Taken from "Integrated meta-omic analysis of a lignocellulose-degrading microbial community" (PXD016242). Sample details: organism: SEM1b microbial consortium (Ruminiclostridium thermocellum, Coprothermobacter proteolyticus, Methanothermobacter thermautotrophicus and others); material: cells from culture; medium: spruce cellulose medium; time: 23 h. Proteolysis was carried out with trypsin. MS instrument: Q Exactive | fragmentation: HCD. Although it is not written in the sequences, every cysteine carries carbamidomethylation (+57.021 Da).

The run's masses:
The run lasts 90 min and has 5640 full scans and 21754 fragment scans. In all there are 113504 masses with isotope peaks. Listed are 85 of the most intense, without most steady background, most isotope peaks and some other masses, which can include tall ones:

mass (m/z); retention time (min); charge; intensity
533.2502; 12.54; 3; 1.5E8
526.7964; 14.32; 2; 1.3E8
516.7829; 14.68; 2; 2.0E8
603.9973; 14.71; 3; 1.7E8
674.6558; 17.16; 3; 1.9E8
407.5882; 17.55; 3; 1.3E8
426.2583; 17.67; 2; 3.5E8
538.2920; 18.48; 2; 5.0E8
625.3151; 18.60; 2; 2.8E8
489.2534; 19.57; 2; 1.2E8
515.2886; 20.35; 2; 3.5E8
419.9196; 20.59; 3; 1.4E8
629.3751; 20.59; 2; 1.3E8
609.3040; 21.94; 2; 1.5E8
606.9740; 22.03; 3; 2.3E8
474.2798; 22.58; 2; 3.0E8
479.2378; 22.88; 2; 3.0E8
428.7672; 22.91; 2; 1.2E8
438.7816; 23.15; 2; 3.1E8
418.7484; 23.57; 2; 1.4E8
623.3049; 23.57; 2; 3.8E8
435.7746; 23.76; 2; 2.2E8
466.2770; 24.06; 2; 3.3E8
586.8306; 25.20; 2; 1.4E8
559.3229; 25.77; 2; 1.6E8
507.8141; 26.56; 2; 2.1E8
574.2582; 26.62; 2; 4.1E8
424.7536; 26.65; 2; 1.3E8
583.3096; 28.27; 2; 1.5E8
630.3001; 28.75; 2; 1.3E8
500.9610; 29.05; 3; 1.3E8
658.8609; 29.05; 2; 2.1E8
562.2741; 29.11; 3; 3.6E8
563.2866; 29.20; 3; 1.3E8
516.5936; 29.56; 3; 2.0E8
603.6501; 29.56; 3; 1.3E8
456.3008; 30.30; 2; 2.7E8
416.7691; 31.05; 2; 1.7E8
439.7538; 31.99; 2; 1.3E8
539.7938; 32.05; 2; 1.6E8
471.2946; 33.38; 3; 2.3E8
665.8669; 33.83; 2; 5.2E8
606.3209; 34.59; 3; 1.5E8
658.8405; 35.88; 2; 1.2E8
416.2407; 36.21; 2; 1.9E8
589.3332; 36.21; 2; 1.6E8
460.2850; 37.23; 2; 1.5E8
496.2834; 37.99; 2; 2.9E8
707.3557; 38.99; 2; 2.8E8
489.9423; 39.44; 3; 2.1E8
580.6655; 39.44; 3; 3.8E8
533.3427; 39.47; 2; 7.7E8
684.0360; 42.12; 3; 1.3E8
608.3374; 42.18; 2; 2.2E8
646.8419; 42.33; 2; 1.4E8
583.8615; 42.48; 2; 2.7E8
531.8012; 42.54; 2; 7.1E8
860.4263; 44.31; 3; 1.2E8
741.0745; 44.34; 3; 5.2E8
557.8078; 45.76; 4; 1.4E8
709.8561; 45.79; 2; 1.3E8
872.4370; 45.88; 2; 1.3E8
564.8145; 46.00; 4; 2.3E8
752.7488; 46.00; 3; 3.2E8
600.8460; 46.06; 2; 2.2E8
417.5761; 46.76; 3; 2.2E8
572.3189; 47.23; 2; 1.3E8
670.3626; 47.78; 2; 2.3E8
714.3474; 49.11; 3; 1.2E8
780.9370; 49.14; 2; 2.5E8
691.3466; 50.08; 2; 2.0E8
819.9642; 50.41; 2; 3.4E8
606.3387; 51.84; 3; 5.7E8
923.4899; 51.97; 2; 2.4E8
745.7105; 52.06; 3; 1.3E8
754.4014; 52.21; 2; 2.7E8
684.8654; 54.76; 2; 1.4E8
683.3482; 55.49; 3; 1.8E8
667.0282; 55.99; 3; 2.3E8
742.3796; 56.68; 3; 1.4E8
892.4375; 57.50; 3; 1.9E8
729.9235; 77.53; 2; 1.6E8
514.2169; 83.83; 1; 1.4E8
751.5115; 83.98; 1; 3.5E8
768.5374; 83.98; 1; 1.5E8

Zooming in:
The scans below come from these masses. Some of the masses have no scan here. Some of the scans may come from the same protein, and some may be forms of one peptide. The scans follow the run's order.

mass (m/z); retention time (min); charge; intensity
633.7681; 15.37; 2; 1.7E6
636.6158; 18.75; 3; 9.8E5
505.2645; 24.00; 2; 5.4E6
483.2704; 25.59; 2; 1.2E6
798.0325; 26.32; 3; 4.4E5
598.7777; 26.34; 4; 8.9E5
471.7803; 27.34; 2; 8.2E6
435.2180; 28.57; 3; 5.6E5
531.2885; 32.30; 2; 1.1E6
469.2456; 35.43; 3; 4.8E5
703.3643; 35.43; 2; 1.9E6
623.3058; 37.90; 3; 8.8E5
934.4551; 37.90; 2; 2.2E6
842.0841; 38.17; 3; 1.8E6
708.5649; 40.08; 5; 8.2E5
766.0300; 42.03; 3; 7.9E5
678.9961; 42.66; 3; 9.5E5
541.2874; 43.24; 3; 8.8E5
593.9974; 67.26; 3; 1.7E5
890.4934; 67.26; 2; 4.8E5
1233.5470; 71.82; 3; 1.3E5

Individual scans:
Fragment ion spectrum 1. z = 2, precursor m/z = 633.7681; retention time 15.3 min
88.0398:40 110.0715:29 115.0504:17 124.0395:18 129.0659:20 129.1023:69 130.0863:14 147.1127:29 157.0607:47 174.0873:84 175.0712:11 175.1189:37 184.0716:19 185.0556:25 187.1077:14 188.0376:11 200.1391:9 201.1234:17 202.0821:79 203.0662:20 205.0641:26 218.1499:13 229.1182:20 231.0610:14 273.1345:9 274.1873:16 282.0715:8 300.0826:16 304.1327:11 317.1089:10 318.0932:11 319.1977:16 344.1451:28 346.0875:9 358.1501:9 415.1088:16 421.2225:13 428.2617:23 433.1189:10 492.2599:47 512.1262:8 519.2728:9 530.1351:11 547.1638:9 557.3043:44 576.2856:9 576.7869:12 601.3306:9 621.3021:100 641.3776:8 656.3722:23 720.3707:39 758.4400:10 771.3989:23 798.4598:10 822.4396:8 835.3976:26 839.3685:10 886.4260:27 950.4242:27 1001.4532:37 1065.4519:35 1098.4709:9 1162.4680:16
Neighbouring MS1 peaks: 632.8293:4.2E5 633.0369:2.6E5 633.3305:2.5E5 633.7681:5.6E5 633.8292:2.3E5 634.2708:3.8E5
Ions assigned: 88.04 (imm. D); 174.09 (a2); 175.07 (internal SD-CO); 175.12 (y1); 184.07 (b2-H2O); 185.06 (b2-NH3); 201.12 (internal VE-CO); 202.08 (b2); 203.07 (internal SD); 229.12 (internal VE); 231.06 (internal DD); 274.19 (y2); 300.08 (b3-NH3); 317.11 (b3); 318.09 (internal SDD); 344.15 (internal DVE); 346.09 (internal DDD); 415.11 (b4-NH3); 421.22 (y3); 428.26 (y4-CH4SO); 433.12 (internal SDDD); 492.26 (y4); 530.14 (b5-NH3); 547.16 (b5); 557.30 (y5-CH4SO); 621.30 (y5); 656.37 (y6-CH4SO); 720.37 (y6); 771.40 (y7-CH4SO); 835.40 (y7); 886.43 (y8-CH4SO); 950.42 (y8); 1001.45 (y9-CH4SO); 1065.45 (y9)
Top hit: NSDDDVEAM(+15.99)VR (0.99)

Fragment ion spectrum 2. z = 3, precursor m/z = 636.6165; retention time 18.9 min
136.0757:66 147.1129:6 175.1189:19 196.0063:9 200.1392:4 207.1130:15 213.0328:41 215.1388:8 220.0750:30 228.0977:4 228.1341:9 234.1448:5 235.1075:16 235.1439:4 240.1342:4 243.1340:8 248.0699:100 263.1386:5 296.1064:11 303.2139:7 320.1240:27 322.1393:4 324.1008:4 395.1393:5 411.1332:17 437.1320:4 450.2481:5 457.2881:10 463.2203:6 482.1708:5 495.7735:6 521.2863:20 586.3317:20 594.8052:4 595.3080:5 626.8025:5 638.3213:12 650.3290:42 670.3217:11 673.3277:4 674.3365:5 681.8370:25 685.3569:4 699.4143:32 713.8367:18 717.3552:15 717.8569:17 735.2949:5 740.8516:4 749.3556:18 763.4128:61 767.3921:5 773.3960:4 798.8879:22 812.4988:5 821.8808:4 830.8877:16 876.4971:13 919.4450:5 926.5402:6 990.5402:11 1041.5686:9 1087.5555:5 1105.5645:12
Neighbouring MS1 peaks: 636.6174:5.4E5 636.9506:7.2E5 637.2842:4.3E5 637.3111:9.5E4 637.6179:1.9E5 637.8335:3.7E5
Ions assigned: 136.08 (imm. Y); 175.12 (y1); 200.14 (internal NI-CO); 207.11 (internal YA-CO); 215.14 (internal IE-CO); 220.08 (a2); 228.13 (internal NI); 235.11 (internal YA); 243.13 (internal IE); 248.07 (b2); 296.11 (internal CY-CO); 303.21 (y2); 322.14 (internal YAS); 324.10 (internal CY); 395.14 (internal CYA); 411.13 (b3); 437.13 (internal SSM(+15.99)D); 450.25 (y3); 457.29 (y4-CH4SO); 482.17 (b4); 495.77 (y8++); 521.29 (y4); 586.33 (y5-CH4SO); 594.81 (y10-CH4SO++); 595.31 (y10-CH4SO++ M+1); 626.80 (y10++); 638.32 (y11-CH4SO++); 650.33 (y5); 670.32 (y11++); 681.84 (y12-CH4SO++); 699.41 (y6-CH4SO); 713.84 (y12++); 717.36 (y13-CH4SO++); 717.86 (y13-CH4SO++ M+1); 749.36 (y13++); 763.41 (y6); 798.89 (y14-CH4SO++); 812.50 (y7-CH4SO); 821.88 (y14-H2O++); 830.89 (y14++); 876.50 (y7); 926.54 (y8-CH4SO); 990.54 (y8); 1041.57 (y9-CH4SO); 1087.56 (y9-H2O); 1105.56 (y9)
Top hit: SCYASSM(+15.99)DNIIEAM(+15.99)KR (0.99)

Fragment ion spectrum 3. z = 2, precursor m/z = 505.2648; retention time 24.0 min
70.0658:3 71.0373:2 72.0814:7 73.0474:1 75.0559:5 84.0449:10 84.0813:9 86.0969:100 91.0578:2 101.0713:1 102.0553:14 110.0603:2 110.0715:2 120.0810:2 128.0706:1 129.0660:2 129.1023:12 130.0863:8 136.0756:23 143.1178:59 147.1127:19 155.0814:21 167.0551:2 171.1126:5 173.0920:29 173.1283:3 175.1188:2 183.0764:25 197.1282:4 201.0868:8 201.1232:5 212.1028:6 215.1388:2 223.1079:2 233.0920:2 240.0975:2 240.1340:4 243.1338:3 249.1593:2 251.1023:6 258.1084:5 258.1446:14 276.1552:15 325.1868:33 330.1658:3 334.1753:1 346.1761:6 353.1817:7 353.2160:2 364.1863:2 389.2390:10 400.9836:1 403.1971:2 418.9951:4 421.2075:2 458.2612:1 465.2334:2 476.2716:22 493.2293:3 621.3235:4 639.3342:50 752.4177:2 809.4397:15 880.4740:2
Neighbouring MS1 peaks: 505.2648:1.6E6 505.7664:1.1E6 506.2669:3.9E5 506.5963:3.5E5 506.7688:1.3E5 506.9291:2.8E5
Ions assigned: 84.04 (imm. E-H2O); 84.08 (imm. K-NH3); 86.10 (imm. L/I); 101.07 (internal AG-CO); 102.06 (a1); 129.07 (internal AG); 129.10 (y1-H2O); 130.09 (y1-NH3); 136.08 (imm. Y); 143.12 (internal GI-CO); 147.11 (y1); 171.11 (internal GI); 173.09 (a2); 173.13 (internal SL-CO); 183.08 (b2-H2O); 201.09 (b2); 201.12 (internal SL); 215.14 (internal LE-CO); 223.11 (internal YS-CO); 233.09 (internal YS-H2O); 240.10 (b3-H2O); 243.13 (internal LE); 251.10 (internal YS); 258.11 (b3); 258.14 (y2-H2O); 276.16 (y2); 330.17 (internal SLE); 334.18 (internal GIY); 346.18 (internal IYS-H2O); 353.18 (b4-H2O); 364.19 (internal IYS); 389.24 (y3); 421.21 (internal GIYS); 458.26 (y4-H2O); 476.27 (y4); 493.23 (internal YSLE); 621.32 (y5-H2O); 639.33 (y5); 752.42 (y6); 809.44 (y7); 880.47 (y8)
Top hit: EAGIYSLEK (0.99)

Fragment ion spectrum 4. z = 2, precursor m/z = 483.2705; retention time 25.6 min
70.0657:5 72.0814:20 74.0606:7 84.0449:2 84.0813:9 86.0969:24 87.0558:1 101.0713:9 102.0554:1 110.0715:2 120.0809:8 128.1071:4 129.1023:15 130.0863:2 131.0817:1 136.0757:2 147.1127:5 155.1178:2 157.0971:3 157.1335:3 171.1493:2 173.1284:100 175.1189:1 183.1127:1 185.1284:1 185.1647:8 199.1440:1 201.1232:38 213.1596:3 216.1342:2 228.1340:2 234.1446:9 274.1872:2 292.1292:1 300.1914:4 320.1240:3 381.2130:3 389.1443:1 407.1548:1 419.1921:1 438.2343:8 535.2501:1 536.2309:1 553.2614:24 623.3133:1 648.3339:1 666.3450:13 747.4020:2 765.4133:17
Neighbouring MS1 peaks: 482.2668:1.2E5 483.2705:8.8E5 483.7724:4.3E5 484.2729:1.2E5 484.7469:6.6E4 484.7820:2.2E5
Ions assigned: 72.08 (imm. V); 74.06 (a1); 84.08 (imm. K-NH3); 86.10 (imm. L/I); 120.08 (imm. F); 129.10 (y1-H2O); 130.09 (y1-NH3); 147.11 (y1); 171.15 (internal VV-CO); 173.13 (a2); 183.11 (b2-H2O); 185.16 (internal VI-CO); 199.14 (internal VV); 201.12 (b2); 213.16 (internal VI); 216.13 (y2-H2O); 234.14 (y2); 292.13 (internal GFS); 300.19 (b3); 320.12 (internal N(+0.98)GF); 381.21 (y3); 407.15 (internal N(+0.98)GFS); 438.23 (y4); 535.25 (y5-H2O); 536.23 (y5-NH3); 553.26 (y5); 648.33 (y6-H2O); 666.35 (y6); 747.40 (y7-H2O); 765.41 (y7)
Top hit: TVVIN(+0.98)GFSK (0.99)

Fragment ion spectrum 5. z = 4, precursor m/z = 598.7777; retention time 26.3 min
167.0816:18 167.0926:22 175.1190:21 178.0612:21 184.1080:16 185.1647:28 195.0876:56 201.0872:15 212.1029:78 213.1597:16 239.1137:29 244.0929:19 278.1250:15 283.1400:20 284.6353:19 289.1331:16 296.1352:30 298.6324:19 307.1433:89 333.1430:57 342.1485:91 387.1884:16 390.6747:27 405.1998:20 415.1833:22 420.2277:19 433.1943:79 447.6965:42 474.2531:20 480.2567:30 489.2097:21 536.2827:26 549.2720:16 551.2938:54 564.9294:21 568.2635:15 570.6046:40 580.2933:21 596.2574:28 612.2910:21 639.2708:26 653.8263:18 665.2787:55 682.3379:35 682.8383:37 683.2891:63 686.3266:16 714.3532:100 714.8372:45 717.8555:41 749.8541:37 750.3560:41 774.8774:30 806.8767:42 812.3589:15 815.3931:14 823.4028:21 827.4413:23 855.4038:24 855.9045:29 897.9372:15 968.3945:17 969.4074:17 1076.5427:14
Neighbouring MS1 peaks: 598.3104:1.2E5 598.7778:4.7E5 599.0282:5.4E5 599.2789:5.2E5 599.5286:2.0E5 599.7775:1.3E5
Ions assigned: 167.09 (a2); 184.11 (internal PN-CO); 195.09 (b2); 212.10 (internal PN); 239.11 (internal HT); 278.13 (b3-H2O); 283.14 (internal PNA); 289.13 (y2-H2O); 296.14 (b3); 298.63 (b5++); 307.14 (y2); 333.14 (b6-H2O++); 342.15 (b6++); 390.67 (b7++); 405.20 (a4); 415.18 (b4-H2O); 420.23 (y3); 433.19 (b4); 447.70 (b8++); 474.25 (y7++); 489.21 (internal THYS); 549.27 (y4); 568.26 (a5); 570.60 (y14+++); 580.29 (y9-CH4SO++); 596.26 (b5); 612.29 (y9++); 665.28 (b6-H2O); 683.29 (b6); 717.86 (y12-CH4SO++); 749.85 (y12++); 750.36 (y12++ M+1); 774.88 (y13-CH4SO++); 806.88 (y13++); 823.40 (y14-CH4SO++); 855.40 (y14++); 855.90 (y14++ M+1); 1076.54 (y8)
Top hit: GHTHYSPNAGFM(+15.99)ELREEICK (0.99)

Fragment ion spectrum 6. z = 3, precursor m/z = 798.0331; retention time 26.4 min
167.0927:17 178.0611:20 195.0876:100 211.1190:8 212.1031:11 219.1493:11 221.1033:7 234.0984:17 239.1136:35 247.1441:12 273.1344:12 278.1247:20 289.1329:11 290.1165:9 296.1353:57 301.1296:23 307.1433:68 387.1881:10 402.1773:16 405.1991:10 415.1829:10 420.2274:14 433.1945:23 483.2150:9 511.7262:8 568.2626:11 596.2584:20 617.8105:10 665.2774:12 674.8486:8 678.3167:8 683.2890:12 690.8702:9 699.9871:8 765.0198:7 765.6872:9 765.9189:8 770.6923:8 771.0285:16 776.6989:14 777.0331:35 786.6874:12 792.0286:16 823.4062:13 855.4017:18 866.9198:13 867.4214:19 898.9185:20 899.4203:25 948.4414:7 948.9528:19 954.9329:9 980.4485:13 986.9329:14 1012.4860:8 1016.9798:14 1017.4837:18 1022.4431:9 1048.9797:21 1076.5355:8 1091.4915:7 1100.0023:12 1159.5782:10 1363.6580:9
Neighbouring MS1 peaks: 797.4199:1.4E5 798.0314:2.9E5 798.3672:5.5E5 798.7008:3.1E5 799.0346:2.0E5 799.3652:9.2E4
Same neutral mass as scan 5, at another charge and at about the same time. Shared peaks include scan 5's b3, b4, b5, b6, y2, y3, y8 and y14++.
Ions assigned: 167.09 (a2); 195.09 (b2); 211.12 (internal HT-CO); 212.10 (internal PN); 221.10 (internal HT-H2O); 239.11 (internal HT); 273.13 (internal HY-CO); 278.12 (b3-H2O); 289.13 (y2-H2O); 290.12 (y2-NH3); 296.14 (b3); 301.13 (internal HY); 307.14 (y2); 402.18 (internal THY); 405.20 (a4); 415.18 (b4-H2O); 420.23 (y3); 433.19 (b4); 483.22 (b9++); 511.73 (b10++); 568.26 (a5); 596.26 (b5); 665.28 (b6-H2O); 678.32 (y5); 683.29 (b6); 776.70 (p-CH4SO+++); 777.03 (p-CH4SO+++ M+1); 792.03 (p-H2O+++); 823.41 (y14-CH4SO++); 855.40 (y14++); 866.92 (y15-CH4SO++); 867.42 (y15-CH4SO++ M+1); 898.92 (y15++); 899.42 (y15++ M+1); 980.45 (y16++); 986.93 (b17++); 1016.98 (y17-CH4SO++); 1017.48 (y17-CH4SO++ M+1); 1022.44 (b10); 1048.98 (y17++); 1076.54 (y8); 1159.58 (y9-CH4SO); 1363.66 (y11-CH4SO)
Top hit: GHTHYSPNAGFM(+15.99)ELREEICK (0.99)

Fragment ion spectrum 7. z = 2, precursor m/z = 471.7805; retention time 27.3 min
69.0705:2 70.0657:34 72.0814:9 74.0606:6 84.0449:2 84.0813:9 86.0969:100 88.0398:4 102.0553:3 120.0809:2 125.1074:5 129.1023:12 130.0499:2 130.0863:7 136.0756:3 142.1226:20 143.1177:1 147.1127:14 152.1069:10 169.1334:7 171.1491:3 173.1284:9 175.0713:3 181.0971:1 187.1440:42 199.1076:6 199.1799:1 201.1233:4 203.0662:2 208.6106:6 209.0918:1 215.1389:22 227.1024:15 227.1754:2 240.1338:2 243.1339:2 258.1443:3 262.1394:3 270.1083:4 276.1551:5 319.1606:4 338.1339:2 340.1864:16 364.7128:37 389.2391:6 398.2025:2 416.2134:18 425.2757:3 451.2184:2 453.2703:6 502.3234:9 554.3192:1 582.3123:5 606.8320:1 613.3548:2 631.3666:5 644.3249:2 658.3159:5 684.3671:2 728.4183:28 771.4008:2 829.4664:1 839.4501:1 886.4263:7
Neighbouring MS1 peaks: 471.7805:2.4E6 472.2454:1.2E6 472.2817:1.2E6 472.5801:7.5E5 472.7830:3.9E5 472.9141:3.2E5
Ions assigned: 70.07 (imm. P); 74.06 (imm. T); 84.04 (imm. E-H2O); 84.08 (imm. K-NH3); 86.10 (imm. L/I); 102.06 (imm. E); 129.10 (y1-H2O); 130.09 (y1-NH3); 147.11 (y1); 181.10 (internal TP-H2O); 187.14 (a2); 199.11 (internal TP); 199.18 (internal LL-CO); 209.09 (internal PE-H2O); 215.14 (b2); 227.10 (internal PE); 227.18 (internal LL); 243.13 (internal EL); 258.14 (y2-H2O); 276.16 (y2); 340.19 (internal PEL); 364.71 (y6++); 389.24 (y3); 453.27 (internal PELL); 502.32 (y4); 554.32 (b5); 582.31 (internal PELLE); 613.35 (y5-H2O); 631.37 (y5); 728.42 (y6); 829.47 (y7)
Top hit: LTPELLEK (0.99)

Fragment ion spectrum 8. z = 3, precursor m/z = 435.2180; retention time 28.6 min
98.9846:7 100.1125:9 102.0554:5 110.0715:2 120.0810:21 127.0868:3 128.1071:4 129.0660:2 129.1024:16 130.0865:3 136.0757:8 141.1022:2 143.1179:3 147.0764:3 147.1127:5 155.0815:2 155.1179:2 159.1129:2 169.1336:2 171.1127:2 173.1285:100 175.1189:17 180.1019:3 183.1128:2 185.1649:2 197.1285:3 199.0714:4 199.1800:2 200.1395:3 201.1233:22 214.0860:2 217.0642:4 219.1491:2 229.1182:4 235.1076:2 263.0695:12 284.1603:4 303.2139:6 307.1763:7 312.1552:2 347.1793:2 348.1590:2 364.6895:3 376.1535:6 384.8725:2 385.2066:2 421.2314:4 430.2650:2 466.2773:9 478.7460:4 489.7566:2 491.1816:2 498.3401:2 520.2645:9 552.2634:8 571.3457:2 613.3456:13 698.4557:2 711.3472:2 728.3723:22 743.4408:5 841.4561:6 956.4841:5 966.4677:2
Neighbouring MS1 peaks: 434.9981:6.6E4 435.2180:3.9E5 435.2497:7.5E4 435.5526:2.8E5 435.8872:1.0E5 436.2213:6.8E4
Ions assigned: 120.08 (imm. F); 136.08 (imm. Y); 173.13 (a2); 175.12 (y1); 183.11 (b2-H2O); 201.12 (b2); 229.12 (internal DI); 263.07 (internal M(+15.99)D); 284.16 (b3-CH4SO); 303.21 (y2); 307.18 (y4++); 348.16 (b3); 364.69 (y5++); 376.15 (internal LM(+15.99)D); 421.23 (y6++); 466.28 (y3); 478.75 (y7++); 491.18 (internal M(+15.99)DID); 520.26 (y8-CH4SO++); 552.26 (y8++); 613.35 (y4); 711.35 (y5-NH3); 728.37 (y5); 841.46 (y6); 956.48 (y7)
Top hit: SLM(+15.99)DIDFYKR (0.99)

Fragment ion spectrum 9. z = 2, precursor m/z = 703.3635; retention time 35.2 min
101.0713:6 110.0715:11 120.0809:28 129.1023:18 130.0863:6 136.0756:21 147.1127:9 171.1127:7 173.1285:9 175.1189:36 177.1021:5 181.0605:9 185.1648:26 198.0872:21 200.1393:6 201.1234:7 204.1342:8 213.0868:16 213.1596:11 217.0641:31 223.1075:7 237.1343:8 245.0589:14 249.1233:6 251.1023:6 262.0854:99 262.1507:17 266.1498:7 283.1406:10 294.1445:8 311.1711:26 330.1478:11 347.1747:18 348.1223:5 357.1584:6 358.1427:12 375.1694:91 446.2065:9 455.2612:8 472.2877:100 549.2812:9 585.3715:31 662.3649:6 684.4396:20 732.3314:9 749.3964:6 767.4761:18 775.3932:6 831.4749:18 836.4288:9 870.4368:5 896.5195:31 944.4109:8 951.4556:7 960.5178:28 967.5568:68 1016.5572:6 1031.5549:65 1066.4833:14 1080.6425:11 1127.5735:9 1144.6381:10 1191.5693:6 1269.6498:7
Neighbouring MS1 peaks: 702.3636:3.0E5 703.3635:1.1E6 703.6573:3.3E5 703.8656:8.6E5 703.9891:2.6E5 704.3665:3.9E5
Ions assigned: 173.13 (internal TV-CO); 175.12 (y1); 185.16 (internal VL-CO); 198.09 (b2-CH4SO); 201.12 (internal TV); 213.16 (internal VL); 245.06 (b2-NH3); 262.09 (b2); 311.17 (b3-CH4SO); 347.17 (a3); 348.12 (internal AEM(+15.99)); 357.16 (b3-H2O); 358.14 (b3-NH3); 375.17 (b3); 446.21 (b4); 455.26 (y4-NH3); 472.29 (y4); 585.37 (y5); 684.44 (y6); 767.48 (y7-CH4SO); 831.47 (y7); 870.44 (b8-CH4SO); 896.52 (y8-CH4SO); 960.52 (y8); 967.56 (y9-CH4SO); 1031.55 (y9); 1080.64 (y10-CH4SO); 1144.64 (y10)
Top hit: M(+15.99)NIAEM(+15.99)VLPTVR (0.99)

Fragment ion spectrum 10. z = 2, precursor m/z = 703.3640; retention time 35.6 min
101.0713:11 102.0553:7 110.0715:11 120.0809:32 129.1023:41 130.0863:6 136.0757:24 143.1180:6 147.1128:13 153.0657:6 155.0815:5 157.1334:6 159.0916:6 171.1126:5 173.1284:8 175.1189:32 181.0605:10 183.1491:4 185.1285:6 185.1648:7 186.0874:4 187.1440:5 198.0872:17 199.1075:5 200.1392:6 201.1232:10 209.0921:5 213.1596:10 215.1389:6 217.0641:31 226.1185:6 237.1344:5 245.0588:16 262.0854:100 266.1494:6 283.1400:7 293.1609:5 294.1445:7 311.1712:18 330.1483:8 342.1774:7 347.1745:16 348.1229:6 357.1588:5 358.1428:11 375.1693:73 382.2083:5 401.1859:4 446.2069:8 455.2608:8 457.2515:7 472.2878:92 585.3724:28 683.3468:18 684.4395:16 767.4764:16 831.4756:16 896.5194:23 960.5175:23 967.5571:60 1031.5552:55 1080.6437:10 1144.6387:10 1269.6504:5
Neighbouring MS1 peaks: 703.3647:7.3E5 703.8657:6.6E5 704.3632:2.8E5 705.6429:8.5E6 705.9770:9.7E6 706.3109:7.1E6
Same precursor as scan 9 and at about the same time. Shared peaks include that scan's y1, y4, y5, y6, y7, y8, y9 and y10.
Ions assigned: 102.06 (imm. E); 157.13 (internal IA-CO); 171.11 (internal PT-CO); 173.13 (internal TV-CO); 175.12 (y1); 185.13 (internal IA); 185.16 (internal VL-CO); 198.09 (b2-CH4SO); 199.11 (internal PT); 201.12 (internal TV); 213.16 (internal VL); 245.06 (b2-NH3); 262.09 (b2); 311.17 (b3-CH4SO); 347.17 (a3); 348.12 (internal AEM(+15.99)); 357.16 (b3-H2O); 358.14 (b3-NH3); 375.17 (b3); 382.21 (b4-CH4SO); 446.21 (b4); 455.26 (y4-NH3); 472.29 (y4); 585.37 (y5); 684.44 (y6); 767.48 (y7-CH4SO); 831.48 (y7); 896.52 (y8-CH4SO); 960.52 (y8); 967.56 (y9-CH4SO); 1031.56 (y9); 1080.64 (y10-CH4SO); 1144.64 (y10)
Top hit: M(+15.99)NIAEM(+15.99)VLPTVR (0.99)

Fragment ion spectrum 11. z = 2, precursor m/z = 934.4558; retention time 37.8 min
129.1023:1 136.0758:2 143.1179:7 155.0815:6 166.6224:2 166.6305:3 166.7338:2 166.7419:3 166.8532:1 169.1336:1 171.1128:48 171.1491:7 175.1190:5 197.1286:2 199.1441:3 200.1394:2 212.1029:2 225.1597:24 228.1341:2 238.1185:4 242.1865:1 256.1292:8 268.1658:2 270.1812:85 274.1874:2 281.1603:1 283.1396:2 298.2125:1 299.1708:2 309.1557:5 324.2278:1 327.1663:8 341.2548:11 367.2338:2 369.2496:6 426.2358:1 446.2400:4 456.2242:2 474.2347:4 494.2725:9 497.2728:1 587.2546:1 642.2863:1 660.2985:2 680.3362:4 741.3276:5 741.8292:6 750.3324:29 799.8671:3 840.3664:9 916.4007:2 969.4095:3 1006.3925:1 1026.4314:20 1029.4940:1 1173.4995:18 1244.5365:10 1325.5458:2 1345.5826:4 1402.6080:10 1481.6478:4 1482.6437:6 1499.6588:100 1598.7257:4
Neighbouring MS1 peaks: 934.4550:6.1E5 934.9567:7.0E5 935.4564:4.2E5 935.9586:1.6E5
Ions assigned: 136.08 (imm. Y); 143.12 (a2); 155.08 (internal PG); 169.13 (internal VP-CO); 171.11 (b2); 171.15 (internal VV-CO); 175.12 (y1); 197.13 (internal VP); 199.14 (internal VV); 238.12 (internal PGT-H2O); 242.19 (a3); 256.13 (internal PGT); 270.18 (b3); 274.19 (y2); 327.17 (internal PGTA); 341.25 (a4); 367.23 (internal AVVP); 369.25 (b4); 474.23 (internal PGTAF); 494.27 (y4); 587.25 (y10++); 680.34 (y6); 741.33 (y14-H2O++); 741.83 (y14-H2O++ M+1); 750.33 (y14++); 799.87 (y15++); 840.37 (y7); 969.41 (y8); 1026.43 (y9); 1173.50 (y10); 1244.54 (y11); 1345.58 (y12); 1402.61 (y13); 1481.65 (y14-H2O); 1482.64 (y14-NH3); 1499.66 (y14); 1598.73 (y15)
Top hit: VAVVPGTAFGECGEGYVR (0.99)

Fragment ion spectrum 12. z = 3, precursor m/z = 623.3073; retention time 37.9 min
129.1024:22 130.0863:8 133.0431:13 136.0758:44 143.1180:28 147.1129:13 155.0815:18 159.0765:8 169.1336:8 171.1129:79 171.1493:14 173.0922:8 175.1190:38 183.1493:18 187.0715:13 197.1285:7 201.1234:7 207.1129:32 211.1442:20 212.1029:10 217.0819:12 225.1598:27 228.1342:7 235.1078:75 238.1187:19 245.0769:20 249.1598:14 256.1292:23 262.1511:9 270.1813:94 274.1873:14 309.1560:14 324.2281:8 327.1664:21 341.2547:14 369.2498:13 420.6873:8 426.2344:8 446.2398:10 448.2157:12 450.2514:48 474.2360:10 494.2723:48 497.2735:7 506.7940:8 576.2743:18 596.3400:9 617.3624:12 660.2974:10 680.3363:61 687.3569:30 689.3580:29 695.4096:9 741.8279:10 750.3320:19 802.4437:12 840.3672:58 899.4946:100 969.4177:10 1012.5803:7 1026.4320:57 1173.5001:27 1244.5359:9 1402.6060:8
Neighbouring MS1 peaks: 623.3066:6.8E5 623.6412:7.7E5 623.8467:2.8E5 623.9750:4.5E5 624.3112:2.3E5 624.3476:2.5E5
Same neutral mass as scan 11, at another charge and at about the same time. Shared peaks include that scan's y6, y7, y8, y9, y10, y11, y13 and y14++.
Ions assigned: 133.04 (imm. C(cam)); 136.08 (imm. Y); 143.12 (a2); 155.08 (internal PG); 159.08 (internal GT); 169.13 (internal VP-CO); 171.11 (b2); 173.09 (internal TA); 175.12 (y1); 187.07 (internal GE); 197.13 (internal VP); 238.12 (internal PGT-H2O); 256.13 (internal PGT); 270.18 (b3); 274.19 (y2); 327.17 (internal PGTA); 341.25 (a4); 369.25 (b4); 420.69 (y7++); 474.24 (internal PGTAF); 494.27 (y4); 680.34 (y6); 695.41 (b8); 750.33 (y14++); 840.37 (y7); 899.49 (b10); 969.42 (y8); 1026.43 (y9); 1173.50 (y10); 1244.54 (y11); 1402.61 (y13)
Top hit: VAVVPGTAFGECGEGYVR (0.99)

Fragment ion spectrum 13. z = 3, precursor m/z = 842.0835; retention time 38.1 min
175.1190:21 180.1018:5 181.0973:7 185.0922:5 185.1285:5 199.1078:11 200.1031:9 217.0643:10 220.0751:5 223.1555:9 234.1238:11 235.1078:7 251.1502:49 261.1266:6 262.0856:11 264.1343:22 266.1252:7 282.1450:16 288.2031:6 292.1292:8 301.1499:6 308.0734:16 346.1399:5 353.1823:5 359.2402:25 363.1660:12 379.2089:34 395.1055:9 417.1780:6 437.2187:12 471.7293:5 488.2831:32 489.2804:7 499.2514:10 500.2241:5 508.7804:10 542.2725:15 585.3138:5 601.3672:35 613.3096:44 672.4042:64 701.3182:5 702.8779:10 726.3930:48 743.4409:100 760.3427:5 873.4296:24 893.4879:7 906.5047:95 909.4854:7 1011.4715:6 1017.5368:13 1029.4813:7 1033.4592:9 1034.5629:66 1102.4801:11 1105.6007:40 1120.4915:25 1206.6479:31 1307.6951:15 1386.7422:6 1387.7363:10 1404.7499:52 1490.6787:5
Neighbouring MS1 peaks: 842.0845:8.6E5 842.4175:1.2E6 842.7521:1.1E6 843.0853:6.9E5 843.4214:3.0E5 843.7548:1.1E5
Ions assigned: 175.12 (y1); 181.10 (internal PT-H2O); 185.09 (internal SP); 185.13 (internal AI); 199.11 (internal PT); 200.10 (internal AQ); 223.16 (a2); 235.11 (internal YA); 251.15 (b2); 261.13 (internal IM(+15.99)); 264.13 (internal QY-CO); 266.13 (internal HQ); 288.20 (y2); 292.13 (internal QY); 301.15 (internal TAQ); 308.07 (internal M(+15.99)C); 359.24 (y3); 363.17 (internal QYA); 379.21 (b3); 395.11 (internal M(+15.99)CS); 437.22 (b7++); 488.28 (y4); 499.25 (internal PTTAQ); 500.22 (internal HQYA); 508.78 (y9-H2O++); 542.27 (b4); 585.31 (a5); 601.37 (y5); 613.31 (b5); 672.40 (y6); 701.32 (b12-H2O++); 702.88 (y13++); 726.39 (b6); 743.44 (y7); 873.43 (b7); 906.50 (y8); 1017.54 (y9-NH3); 1033.46 (b8); 1034.56 (y9); 1102.48 (b9-H2O); 1105.60 (y10); 1120.49 (b9); 1206.65 (y11); 1307.70 (y12); 1386.74 (y13-H2O); 1387.74 (y13-H2O M+1); 1404.75 (y13); 1490.68 (b13)
Top hit: IHQYAIM(+15.99)CSPTTAQYAAIEALR (0.99)

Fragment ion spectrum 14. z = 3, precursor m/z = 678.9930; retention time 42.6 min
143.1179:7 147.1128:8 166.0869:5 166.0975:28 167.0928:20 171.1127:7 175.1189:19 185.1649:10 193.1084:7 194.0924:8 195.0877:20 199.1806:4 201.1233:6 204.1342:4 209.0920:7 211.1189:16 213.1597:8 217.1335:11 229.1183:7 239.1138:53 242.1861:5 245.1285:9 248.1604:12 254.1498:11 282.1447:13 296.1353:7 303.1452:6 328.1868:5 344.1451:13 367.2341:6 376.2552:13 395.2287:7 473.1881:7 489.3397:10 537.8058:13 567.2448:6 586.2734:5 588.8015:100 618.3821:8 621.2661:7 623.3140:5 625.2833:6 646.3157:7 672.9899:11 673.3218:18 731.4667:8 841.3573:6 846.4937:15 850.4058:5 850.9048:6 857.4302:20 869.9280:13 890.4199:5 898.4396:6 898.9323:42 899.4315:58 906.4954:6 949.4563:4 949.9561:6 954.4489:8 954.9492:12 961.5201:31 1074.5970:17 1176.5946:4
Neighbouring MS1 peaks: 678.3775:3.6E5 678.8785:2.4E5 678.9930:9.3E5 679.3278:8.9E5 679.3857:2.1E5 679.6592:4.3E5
Ions assigned: -
Top hit: unknown

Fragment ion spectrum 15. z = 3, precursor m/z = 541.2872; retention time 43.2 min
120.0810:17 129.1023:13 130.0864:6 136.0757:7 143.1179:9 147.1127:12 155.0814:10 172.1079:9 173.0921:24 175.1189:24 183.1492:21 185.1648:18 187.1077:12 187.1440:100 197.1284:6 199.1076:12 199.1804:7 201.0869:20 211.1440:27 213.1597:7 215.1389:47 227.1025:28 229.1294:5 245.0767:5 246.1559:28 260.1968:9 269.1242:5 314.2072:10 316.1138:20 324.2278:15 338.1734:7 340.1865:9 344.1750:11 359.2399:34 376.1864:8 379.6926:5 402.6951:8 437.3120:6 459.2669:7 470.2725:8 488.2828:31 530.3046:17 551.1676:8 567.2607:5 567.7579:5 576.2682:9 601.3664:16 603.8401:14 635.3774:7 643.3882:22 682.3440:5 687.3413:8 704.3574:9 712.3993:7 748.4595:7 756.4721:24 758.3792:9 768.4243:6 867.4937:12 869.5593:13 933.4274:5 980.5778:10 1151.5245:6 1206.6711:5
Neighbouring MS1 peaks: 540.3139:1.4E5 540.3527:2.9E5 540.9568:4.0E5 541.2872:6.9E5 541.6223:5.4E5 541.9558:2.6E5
Ions assigned: 129.10 (y1-H2O); 130.09 (y1-NH3); 147.11 (y1); 173.09 (a2); 187.14 (y3++); 201.09 (b2); 260.20 (y2); 316.11 (b3); 340.19 (internal PEI); 603.84 (y10++); 768.42 (y6); 867.49 (y7); 980.58 (y8); 1206.67 (y10)
Top hit: AEDVPEIVEEHLLK with an M+1 precursor (0.99)

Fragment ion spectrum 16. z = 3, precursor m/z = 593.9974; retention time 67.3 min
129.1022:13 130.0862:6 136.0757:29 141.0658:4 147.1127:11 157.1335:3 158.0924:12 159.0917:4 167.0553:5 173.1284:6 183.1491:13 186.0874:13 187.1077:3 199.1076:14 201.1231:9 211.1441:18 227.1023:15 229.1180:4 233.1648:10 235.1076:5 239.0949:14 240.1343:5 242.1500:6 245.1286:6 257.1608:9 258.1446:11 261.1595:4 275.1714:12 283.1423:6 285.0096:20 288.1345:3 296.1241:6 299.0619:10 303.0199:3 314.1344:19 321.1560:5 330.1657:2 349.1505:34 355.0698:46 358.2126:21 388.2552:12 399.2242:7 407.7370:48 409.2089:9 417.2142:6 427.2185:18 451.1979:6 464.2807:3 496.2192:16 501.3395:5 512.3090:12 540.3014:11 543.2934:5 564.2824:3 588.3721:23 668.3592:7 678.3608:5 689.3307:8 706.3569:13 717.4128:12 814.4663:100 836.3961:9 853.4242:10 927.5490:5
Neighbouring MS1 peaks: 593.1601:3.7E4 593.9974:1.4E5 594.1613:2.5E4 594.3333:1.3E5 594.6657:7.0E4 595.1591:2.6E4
Ions assigned: 129.10 (y1-H2O); 130.09 (y1-NH3); 136.08 (imm. Y); 147.11 (y1); 158.09 (a2); 173.13 (internal SL-CO); 183.15 (internal PL-CO); 186.09 (b2); 199.11 (internal PE-CO); 201.12 (internal SL); 211.14 (internal PL); 227.10 (internal PE); 233.16 (internal LF-CO); 235.11 (internal AY); 242.15 (internal LQ); 245.13 (internal FP); 257.16 (y2-H2O); 258.14 (y2-NH3); 261.16 (internal LF); 275.17 (y2); 296.12 (internal PES-H2O); 314.13 (internal PES); 321.16 (a3); 330.17 (internal ESL); 349.15 (b3); 358.21 (internal FPL); 388.26 (y3); 399.22 (y7-NH3++); 407.74 (y7++); 427.22 (internal IPES); 464.28 (y8++); 496.22 (b4); 501.34 (y4); 540.30 (internal PESLL); 588.37 (y5); 668.36 (internal PESLLQ); 678.36 (a6); 689.33 (b6-NH3); 706.36 (b6); 717.41 (y6); 814.47 (y7); 836.40 (b7-NH3); 853.42 (b7); 927.55 (y8)
Top hit: NAYFPLFIPESLLQK (0.99)

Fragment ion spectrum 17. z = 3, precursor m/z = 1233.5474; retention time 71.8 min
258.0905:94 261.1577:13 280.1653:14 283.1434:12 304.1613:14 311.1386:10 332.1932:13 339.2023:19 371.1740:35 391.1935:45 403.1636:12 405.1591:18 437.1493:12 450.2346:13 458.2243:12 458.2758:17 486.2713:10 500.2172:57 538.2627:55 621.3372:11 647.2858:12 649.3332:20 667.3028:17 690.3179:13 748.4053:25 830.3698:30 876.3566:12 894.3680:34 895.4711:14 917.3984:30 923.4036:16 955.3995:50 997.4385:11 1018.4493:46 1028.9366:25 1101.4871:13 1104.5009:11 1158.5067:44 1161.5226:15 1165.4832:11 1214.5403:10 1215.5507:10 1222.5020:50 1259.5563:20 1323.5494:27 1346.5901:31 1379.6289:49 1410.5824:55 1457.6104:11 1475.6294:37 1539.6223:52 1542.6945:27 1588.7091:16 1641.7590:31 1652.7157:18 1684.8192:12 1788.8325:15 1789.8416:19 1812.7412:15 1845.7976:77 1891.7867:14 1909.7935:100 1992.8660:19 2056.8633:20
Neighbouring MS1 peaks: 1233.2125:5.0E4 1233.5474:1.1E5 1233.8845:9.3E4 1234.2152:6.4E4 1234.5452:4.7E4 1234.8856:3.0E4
Ions assigned: 258.09 (internal PC); 283.14 (internal FY-CO); 304.16 (y2); 311.14 (internal FY); 339.20 (internal PLGA); 371.17 (internal PCI); 391.19 (y3); 403.16 (internal LEC); 405.16 (internal FPC); 437.15 (internal ECF); 458.22 (b5); 486.27 (internal PLGAF); 500.22 (internal PCIE); 538.26 (y4); 649.33 (internal PLGAFY); 667.30 (y5); 830.37 (y6); 876.36 (b8-H2O); 894.37 (b8); 917.40 (y7); 923.40 (y16-CH4SO++); 955.40 (y16++); 1018.45 (y8); 1028.94 (y17++); 1101.49 (y9-CH4SO); 1104.50 (b10); 1158.51 (y10-CH4SO); 1161.52 (b11); 1165.48 (y9); 1214.54 (b12-H2O); 1215.55 (b12-H2O M+1); 1222.50 (y10); 1259.56 (y11-CH4SO); 1323.55 (y11); 1346.59 (y12-CH4SO); 1379.63 (b13); 1410.58 (y12); 1475.63 (y13-CH4SO); 1539.62 (y13); 1542.69 (b14); 1588.71 (y14-CH4SO); 1641.76 (b15); 1652.72 (y14); 1788.83 (b16); 1789.84 (b16 M+1); 1812.74 (y15); 1845.80 (y16-CH4SO); 1891.79 (y16-H2O); 1909.79 (y16); 1992.87 (y17-CH4SO); 2056.86 (y17)
Top hit: SAGLECFEPLGAFYVFPCIESTGM(+15.99)TSYEFSER with an M+1 precursor (0.99)

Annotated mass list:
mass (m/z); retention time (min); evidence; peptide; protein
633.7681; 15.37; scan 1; NSDDDVEAM(+15.99)VR; Aminotransferase (A3DCC2)
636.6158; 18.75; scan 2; SCYASSM(+15.99)DNIIEAM(+15.99)KR; Aminotransferase (A3DCC2)
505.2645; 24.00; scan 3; EAGIYSLEK; Aminotransferase (A3DCC2)
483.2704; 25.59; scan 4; TVVIN(+0.98)GFSK; Aminotransferase (A3DCC2)
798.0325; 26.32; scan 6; GHTHYSPNAGFM(+15.99)ELREEICK; Aminotransferase (A3DCC2)
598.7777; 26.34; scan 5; GHTHYSPNAGFM(+15.99)ELREEICK; Aminotransferase (A3DCC2)
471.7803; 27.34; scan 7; LTPELLEK; Aminotransferase (A3DCC2)
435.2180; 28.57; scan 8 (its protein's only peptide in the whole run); SLM(+15.99)DIDFYKR; hndC (rests on one peptide)
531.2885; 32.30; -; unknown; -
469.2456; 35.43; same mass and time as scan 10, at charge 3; M(+15.99)NIAEM(+15.99)VLPTVR; Aminotransferase (A3DCC2)
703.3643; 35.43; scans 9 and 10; M(+15.99)NIAEM(+15.99)VLPTVR; Aminotransferase (A3DCC2)
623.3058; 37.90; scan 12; VAVVPGTAFGECGEGYVR; Aminotransferase (A3DCC2)
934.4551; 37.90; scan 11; VAVVPGTAFGECGEGYVR; Aminotransferase (A3DCC2)
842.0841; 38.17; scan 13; IHQYAIM(+15.99)CSPTTAQYAAIEALR; Aminotransferase (A3DCC2)
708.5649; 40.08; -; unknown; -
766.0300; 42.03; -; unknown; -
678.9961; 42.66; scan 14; unknown; -
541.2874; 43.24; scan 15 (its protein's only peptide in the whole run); AEDVPEIVEEHLLK with an M+1 precursor; hndC (rests on one peptide)
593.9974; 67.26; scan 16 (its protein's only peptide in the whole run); NAYFPLFIPESLLQK; proS (rests on one peptide)
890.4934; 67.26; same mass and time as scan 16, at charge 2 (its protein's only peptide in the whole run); NAYFPLFIPESLLQK; proS (rests on one peptide)
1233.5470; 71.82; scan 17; SAGLECFEPLGAFYVFPCIESTGM(+15.99)TSYEFSER with an M+1 precursor; Aminotransferase (A3DCC2)

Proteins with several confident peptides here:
- Scans 1, 2, 3, 4, 5, 6, 7, 9, 10, 11, 12, 13 and 17: 10 peptides of Aminotransferase (Cthe_0363, A3DCC2, Acetivibrio thermocellus). These scans cover residues 1-12, 50-78, 152-159, 228-236, 261-293, 308-339 and 346-379 of its 390 residues.
- Scans 8 and 15: 2 peptides of NADP-reducing hydrogenase subunit HndC (hndC, F4LQL5, Tepidanaerobacter acetatoxydans). These scans cover residues 72-85 and 105-114 of its 597 residues.